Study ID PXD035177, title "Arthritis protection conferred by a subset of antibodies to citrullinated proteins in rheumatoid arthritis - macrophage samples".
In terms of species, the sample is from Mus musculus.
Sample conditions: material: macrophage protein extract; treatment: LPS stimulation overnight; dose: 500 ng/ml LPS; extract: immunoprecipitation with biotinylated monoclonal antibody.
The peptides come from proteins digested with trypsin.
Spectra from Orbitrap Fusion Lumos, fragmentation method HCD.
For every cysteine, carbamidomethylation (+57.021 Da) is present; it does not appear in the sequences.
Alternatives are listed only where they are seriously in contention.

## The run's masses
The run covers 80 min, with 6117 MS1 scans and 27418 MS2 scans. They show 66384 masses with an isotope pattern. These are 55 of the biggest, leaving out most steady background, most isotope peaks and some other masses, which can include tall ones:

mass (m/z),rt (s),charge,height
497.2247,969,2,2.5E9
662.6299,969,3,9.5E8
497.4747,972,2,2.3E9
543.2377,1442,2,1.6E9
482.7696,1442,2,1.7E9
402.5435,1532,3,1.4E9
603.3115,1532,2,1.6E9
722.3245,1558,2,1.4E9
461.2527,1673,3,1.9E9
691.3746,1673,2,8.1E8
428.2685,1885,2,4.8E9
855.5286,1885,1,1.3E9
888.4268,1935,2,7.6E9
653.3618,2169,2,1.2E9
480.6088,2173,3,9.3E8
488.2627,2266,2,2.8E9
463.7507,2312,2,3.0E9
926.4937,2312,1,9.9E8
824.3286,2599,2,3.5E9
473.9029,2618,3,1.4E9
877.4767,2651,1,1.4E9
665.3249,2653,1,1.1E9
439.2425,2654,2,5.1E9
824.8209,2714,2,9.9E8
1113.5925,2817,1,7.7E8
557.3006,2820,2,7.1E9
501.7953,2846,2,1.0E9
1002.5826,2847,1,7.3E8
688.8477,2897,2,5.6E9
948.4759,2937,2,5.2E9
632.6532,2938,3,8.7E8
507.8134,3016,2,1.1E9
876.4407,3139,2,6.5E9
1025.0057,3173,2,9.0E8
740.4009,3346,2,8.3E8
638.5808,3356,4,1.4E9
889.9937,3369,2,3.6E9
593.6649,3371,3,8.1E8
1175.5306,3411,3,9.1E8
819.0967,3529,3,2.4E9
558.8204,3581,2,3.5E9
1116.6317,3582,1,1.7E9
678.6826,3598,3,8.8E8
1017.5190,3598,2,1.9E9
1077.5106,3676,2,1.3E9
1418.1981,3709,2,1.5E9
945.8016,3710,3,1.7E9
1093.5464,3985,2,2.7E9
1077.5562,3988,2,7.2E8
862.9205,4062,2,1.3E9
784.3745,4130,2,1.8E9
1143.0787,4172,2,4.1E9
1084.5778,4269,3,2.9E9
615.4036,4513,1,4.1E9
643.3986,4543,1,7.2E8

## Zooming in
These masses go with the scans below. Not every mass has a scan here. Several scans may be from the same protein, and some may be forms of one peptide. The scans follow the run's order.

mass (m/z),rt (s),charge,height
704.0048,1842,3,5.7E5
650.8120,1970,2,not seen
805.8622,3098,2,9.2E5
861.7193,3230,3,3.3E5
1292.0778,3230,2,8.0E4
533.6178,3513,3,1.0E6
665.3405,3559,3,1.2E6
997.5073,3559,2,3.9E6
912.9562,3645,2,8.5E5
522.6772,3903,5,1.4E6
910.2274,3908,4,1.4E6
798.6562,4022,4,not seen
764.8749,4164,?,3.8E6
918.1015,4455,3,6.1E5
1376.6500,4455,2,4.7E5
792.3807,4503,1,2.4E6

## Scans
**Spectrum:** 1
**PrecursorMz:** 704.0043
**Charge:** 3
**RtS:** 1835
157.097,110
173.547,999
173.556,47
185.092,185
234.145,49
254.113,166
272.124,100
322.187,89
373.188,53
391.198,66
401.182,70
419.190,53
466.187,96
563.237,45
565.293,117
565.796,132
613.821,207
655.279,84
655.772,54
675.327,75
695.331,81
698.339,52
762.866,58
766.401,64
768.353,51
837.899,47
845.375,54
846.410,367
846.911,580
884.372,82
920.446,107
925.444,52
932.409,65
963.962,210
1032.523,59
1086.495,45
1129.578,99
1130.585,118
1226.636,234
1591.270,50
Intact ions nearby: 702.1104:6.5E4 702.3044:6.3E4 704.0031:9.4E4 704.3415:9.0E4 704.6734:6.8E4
Suggested sequence: SPSFPACHPPPAGASSSVAASK [0.90]
Peak identities:
y_18++ iso1 846.911
y_18++ 846.410
y_14 1226.636
y_14++ 613.821
b_2 185.092
b_3-H2O 254.113
y_13++ iso1 565.796
y_13 iso1 1130.585
y_13++ 565.293
a_2 157.097
b_3 272.124
y_13 1129.578
internal-PACH 466.187
b_8 884.372
b_4-H2O 401.182
a_4 391.198
y_12 1032.523
b_4 419.190
y_2 234.145
y_18-NH3++ 837.899
internal-PACHP 563.237

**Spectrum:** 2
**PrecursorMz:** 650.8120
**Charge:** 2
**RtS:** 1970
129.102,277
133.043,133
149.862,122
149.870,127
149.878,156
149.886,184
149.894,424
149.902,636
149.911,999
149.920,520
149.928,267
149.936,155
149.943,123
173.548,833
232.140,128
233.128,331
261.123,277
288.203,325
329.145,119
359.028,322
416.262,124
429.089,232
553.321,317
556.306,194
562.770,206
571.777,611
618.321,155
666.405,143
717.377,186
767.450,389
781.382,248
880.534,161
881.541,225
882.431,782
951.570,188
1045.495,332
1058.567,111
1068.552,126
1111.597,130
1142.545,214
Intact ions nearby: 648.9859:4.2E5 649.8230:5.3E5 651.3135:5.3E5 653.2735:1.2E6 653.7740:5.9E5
Suggested sequence: SAPYTYQSDLR [0.99]
Peak identities:
y_7 882.431
y_9++ 571.777
y_8 1045.495
y_2 288.203
y_6 781.382
y_9 1142.545
y_9-H2O++ 562.770
y_5 618.321

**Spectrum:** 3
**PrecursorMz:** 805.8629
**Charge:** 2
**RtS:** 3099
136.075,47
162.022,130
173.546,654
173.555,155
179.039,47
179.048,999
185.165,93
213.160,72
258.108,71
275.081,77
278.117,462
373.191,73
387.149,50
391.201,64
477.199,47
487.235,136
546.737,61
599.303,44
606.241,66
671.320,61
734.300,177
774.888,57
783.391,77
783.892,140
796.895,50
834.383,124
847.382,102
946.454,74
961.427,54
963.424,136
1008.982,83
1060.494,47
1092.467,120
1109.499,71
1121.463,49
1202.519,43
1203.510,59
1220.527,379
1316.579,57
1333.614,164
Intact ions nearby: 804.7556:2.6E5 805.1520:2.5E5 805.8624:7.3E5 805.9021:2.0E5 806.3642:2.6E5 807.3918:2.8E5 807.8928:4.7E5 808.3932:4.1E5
Suggested sequence: VLCNPSYEEQLVC [0.99]
Peak identities:
y_1 179.048
y_2 278.117
b_10 1220.527
internal-PSYEEQ 734.300
b_11 1333.614
b_8 963.424
b_4 487.235
b_7 834.383
b_9 1092.467
a_2 185.165
internal-CN 275.081
b_3 373.191
b_2 213.160
internal-EQ 258.108
internal-PSYEE 606.241
y_3 391.201
b_6 671.320
b_10-NH3 1203.510
b_11-NH3 1316.579
internal-EEQ 387.149
imm. Y 136.075
internal-PSYE 477.199
b_10-H2O 1202.519

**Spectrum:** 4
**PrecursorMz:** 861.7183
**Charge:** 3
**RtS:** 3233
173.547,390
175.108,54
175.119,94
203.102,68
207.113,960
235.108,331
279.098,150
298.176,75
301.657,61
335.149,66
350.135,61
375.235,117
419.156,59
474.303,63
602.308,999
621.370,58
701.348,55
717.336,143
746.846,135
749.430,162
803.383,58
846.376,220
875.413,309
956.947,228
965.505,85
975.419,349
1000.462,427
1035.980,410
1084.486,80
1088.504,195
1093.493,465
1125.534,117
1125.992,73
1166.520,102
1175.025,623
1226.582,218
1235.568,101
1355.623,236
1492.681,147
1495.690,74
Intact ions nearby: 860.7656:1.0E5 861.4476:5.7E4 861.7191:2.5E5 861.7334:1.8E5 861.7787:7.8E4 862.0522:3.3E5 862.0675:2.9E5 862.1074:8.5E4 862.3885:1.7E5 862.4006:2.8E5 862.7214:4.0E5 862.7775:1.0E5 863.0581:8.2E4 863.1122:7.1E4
Suggested sequence: SFYDASYGSLHETCTDQFVSLR [0.99]
Peak identities:
a_2 207.113
y_20++ 1175.025
y_19++ 1093.493
y_17++ 1000.462
y_18++ 1035.980
b_2 235.108
y_15++ 875.413
y_11 1355.623
y_16++ 956.947
y_10 1226.582
y_6 749.430
internal-YD 279.098
y_12 1492.681
y_12++ 746.846
y_3 375.235
y_9 1125.534
y_20-NH3++ 1166.520
y_1 175.119
y_8 965.505
y_19-H2O++ 1084.486
y_4 474.303
internal-YDA 350.135
y_13++ 803.383
y_5 621.370

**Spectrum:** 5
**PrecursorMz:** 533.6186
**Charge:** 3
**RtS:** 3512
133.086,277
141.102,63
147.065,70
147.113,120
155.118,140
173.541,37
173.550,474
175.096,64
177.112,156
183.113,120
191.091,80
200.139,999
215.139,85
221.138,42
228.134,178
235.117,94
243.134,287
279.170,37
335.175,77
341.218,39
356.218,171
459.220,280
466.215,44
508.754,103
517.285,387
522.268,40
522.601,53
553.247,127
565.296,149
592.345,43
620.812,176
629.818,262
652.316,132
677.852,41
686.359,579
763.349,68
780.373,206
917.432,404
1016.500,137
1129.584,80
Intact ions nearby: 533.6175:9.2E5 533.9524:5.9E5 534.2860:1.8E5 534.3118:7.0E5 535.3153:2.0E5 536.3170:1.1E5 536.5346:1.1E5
Suggested sequence: NIIELVHQVSMGMK [0.99]
Peak identities:
a_2 200.139
y_12++ 686.359
y_8 917.432
internal-IE 243.134
y_8++ 459.220
y_11++ 629.818
y_7 780.373
b_2 228.134
y_11-H2O++ 620.812
internal-IIE 356.218
y_10++ 565.296
y_9 1016.500
y_6 652.316
y_5 553.247
y_1 147.113
y_9++ 508.754
internal-IE-CO 215.139
y_10 1129.584
y_3 335.175
y_7-NH3 763.349
y_4 466.215
y_12-NH3++ 677.852
b_3 341.218

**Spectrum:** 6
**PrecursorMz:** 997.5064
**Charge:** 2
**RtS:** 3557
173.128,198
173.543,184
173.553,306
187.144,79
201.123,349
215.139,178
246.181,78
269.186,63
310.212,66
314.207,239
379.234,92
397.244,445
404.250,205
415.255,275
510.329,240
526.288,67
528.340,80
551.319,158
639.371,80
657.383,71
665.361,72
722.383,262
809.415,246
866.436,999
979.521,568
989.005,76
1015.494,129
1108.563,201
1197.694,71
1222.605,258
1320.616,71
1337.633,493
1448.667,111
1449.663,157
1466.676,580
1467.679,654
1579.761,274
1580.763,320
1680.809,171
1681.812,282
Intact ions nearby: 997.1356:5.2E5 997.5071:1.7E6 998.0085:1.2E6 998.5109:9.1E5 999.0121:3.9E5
Suggested sequence: SLLTLEDNELGSGNFGTVK [0.99]
Peak identities:
y_9 866.436
y_14 iso1 1467.679
y_14 1466.676
y_10 979.521
y_13 1337.633
b_4-H2O 397.244
b_2 201.123
y_15 iso1 1580.763
y_16 iso1 1681.812
b_4 415.255
y_15 1579.761
y_7 722.383
y_12 1222.605
y_8 809.415
b_5-H2O 510.329
b_3 314.207
y_4 404.250
y_11 1108.563
a_2 173.128
internal-LT 215.139
y_16 1680.809
y_5 551.319
y_14-H2O iso1 1449.663
b_9 1015.494
y_14-H2O 1448.667
b_5 528.340
b_6-H2O 639.371
internal-LT-CO 187.144
y_2 246.181
y_6 665.361
y_13-NH3 1320.616
b_6 657.383

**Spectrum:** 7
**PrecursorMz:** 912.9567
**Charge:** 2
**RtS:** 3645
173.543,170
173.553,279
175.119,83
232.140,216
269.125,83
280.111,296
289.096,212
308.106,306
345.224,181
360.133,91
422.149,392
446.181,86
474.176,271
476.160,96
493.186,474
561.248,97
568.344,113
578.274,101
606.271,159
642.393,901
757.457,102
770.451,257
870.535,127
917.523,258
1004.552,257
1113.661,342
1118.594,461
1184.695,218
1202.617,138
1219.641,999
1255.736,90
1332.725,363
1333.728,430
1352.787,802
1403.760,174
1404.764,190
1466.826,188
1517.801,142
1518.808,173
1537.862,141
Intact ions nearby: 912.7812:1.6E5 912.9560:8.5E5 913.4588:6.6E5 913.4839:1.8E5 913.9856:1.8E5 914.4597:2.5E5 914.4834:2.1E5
Suggested sequence: CFNALTNSFQPSLLGR [0.99]
Peak identities:
y_11 1219.641
y_6 642.393
b_4 493.186
y_10 1118.594
y_12 iso1 1333.728
b_3 422.149
y_12 1332.725
b_2 308.106
a_2 280.111
y_8 917.523
y_7 770.451
y_9 1004.552
y_2 232.140
y_13 iso1 1404.764
y_3 345.224
y_13 1403.760
y_14 iso1 1518.808
b_5 606.271
y_14 1517.801
y_11-NH3 1202.617
a_5 578.274
b_4-NH3 476.160
y_1 175.119

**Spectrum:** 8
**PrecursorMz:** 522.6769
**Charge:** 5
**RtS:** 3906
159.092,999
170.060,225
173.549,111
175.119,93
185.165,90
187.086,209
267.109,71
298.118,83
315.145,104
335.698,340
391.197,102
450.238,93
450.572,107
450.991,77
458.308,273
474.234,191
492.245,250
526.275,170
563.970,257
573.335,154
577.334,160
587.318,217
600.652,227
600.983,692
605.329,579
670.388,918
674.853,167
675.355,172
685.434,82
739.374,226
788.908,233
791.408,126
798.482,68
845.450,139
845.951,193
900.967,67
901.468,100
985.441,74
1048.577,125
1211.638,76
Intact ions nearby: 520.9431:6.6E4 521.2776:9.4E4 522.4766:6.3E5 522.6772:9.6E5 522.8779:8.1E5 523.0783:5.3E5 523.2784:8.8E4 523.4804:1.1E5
Suggested sequence: KFDTLWQLVEHYSYKPDGLLR via the M+1 peak [0.99]
Peak identities:
imm. W 159.092
y_6 670.388
b_5 605.329
y_6++ 335.698
y_4 458.308
y_14+++ 563.970
b_4 492.245
y_13++ 788.908
y_12++ 739.374
b_5-H2O 587.318
y_14++ iso1 845.951
b_4-H2O 474.234
y_11++ iso1 675.355
y_13+++ 526.275
y_11++ 674.853
a_5 577.334
y_5 573.335
y_14++ 845.450
b_6 791.408
y_9 1048.577
y_11+++ iso1 450.572
internal-WQ 315.145
b_3 391.197
y_15-NH3++ iso1 901.468
y_11+++ 450.238
y_1 175.119
y_10 1211.638
internal-EH 267.109
y_7 798.482
y_15-NH3++ 900.967

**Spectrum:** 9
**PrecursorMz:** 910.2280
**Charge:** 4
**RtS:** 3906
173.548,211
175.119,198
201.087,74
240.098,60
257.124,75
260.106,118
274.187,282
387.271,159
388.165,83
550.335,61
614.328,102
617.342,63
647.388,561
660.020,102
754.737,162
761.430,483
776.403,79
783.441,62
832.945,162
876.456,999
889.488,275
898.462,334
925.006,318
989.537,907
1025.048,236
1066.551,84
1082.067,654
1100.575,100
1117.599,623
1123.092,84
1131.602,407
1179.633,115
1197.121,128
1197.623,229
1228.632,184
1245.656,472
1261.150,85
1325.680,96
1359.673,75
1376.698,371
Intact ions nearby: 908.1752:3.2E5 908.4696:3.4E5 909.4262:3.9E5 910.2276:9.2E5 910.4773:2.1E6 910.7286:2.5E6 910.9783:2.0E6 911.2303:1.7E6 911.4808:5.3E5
Suggested sequence: ILKNEANDPALKDELLAEANVMQQLDNPYIVR [0.99]
Peak identities:
y_7 876.456
y_8 989.537
b_20++ 1082.067
y_9 1117.599
y_5 647.388
y_6 761.430
y_10 1245.656
b_21++ 1131.602
y_11 1376.698
b_8 898.462
b_17++ 925.006
y_2 274.187
b_16++ 889.488
b_19++ 1025.048
b_22++ iso1 1197.623
y_1 175.119
y_10-NH3 1228.632
b_15++ 832.945
b_21+++ 754.737
y_3 387.271
b_22++ 1197.121
internal-MQ 260.106
b_11 1179.633
b_18+++ 660.020
y_10-H2O++ 614.328
y_9-NH3 1100.575
b_23++ 1261.150
b_21-NH3++ 1123.092
b_10 1066.551
internal-MQQ 388.165
b_14++ 776.403
internal-QQ 257.124
y_11-NH3 1359.673
internal-EA 201.087
b_7 783.441
y_4 550.335

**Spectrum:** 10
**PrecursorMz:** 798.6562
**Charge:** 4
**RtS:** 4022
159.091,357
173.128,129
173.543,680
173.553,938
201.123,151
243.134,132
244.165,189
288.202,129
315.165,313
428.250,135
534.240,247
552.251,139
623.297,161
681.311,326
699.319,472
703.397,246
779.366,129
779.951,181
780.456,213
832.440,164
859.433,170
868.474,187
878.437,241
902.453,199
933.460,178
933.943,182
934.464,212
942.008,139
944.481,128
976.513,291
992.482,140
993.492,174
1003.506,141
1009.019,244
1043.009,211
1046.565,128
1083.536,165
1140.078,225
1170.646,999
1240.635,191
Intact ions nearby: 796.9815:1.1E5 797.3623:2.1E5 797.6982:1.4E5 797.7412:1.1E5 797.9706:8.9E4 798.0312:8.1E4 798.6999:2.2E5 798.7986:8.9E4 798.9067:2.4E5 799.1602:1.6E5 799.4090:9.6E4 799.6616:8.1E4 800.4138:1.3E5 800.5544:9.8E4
Suggested sequence: LGAKEDFLEIQNHPFFESLSWTDLVQK [0.60]
Peak identities:
imm. W 159.091
y_8 976.513
y_6 703.397
b_18-H2O++ 1043.009
y_4++ 244.165
b_9 1003.506

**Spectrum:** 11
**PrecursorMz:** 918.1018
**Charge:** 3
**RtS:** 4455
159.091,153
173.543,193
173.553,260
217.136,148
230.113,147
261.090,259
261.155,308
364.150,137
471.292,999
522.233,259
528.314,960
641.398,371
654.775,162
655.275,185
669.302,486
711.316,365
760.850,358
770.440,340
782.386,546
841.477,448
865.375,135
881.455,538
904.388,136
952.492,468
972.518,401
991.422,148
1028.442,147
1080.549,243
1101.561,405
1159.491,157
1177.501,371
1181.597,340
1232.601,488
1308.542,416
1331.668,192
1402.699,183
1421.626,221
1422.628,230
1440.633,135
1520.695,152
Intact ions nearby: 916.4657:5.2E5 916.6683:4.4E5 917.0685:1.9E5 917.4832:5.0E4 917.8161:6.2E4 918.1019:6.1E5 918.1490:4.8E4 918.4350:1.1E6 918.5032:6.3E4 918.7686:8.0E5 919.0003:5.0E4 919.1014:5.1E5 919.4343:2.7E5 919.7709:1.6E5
Suggested sequence: MIGICEAESWMLVMEMAELGPLNK [0.99]
Peak identities:
y_4 471.292
y_5 528.314
y_11 1232.601
y_8 841.477
b_11 1308.542
y_10 1101.561
y_9 972.518
b_10 1177.501
y_6 641.398
y_7 770.440
y_2 261.155
internal-ME 261.090
b_12 iso1 1422.628
b_12 1421.626
y_12 1331.668
b_10-H2O 1159.491
imm. W 159.091
b_13 1520.695
a_2 217.136
b_9 991.422
b_8 904.388

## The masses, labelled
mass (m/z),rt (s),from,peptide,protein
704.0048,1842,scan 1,SPSFPACHPPPAGASSSVAASK,Adar
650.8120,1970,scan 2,SAPYTYQSDLR,Il1a
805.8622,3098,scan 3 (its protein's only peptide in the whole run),VLCNPSYEEQLVC,Ms4a6b (rests on one peptide)
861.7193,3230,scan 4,SFYDASYGSLHETCTDQFVSLR,Il1a
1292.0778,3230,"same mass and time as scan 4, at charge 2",SFYDASYGSLHETCTDQFVSLR,Il1a
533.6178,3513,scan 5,NIIELVHQVSMGMK,Syk
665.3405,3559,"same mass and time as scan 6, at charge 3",SLLTLEDNELGSGNFGTVK,Syk
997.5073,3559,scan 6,SLLTLEDNELGSGNFGTVK,Syk
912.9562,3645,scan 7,CFNALTNSFQPSLLGR,Adar
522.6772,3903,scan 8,KFDTLWQLVEHYSYKPDGLLR via the M+1 peak,Syk
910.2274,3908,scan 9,ILKNEANDPALKDELLAEANVMQQLDNPYIVR,Syk
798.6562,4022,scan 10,LGAKEDFLEIQNHPFFESLSWTDLVQK (uncertain),"Sgk3, if the peptide is right"
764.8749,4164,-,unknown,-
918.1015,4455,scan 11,MIGICEAESWMLVMEMAELGPLNK,Syk
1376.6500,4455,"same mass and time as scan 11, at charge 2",MIGICEAESWMLVMEMAELGPLNK,Syk
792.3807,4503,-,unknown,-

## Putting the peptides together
- Scans 1 and 7: 2 peptides of Double-stranded RNA-specific adenosine deaminase (Adar, Q99MU3). These scans cover residues 339-360 and 800-815 of its 1178 residues.
- Scans 2 and 4: 2 peptides of Interleukin-1 alpha (Il1a, P01582). These scans cover residues 34-55 and 115-125 of its 270 residues.
- Scans 5, 6, 8, 9 and 11: 5 peptides of Tyrosine-protein kinase SYK (Syk, P48025). These scans cover residues 232-252, 362-380, 397-452 and 464-477 of its 629 residues.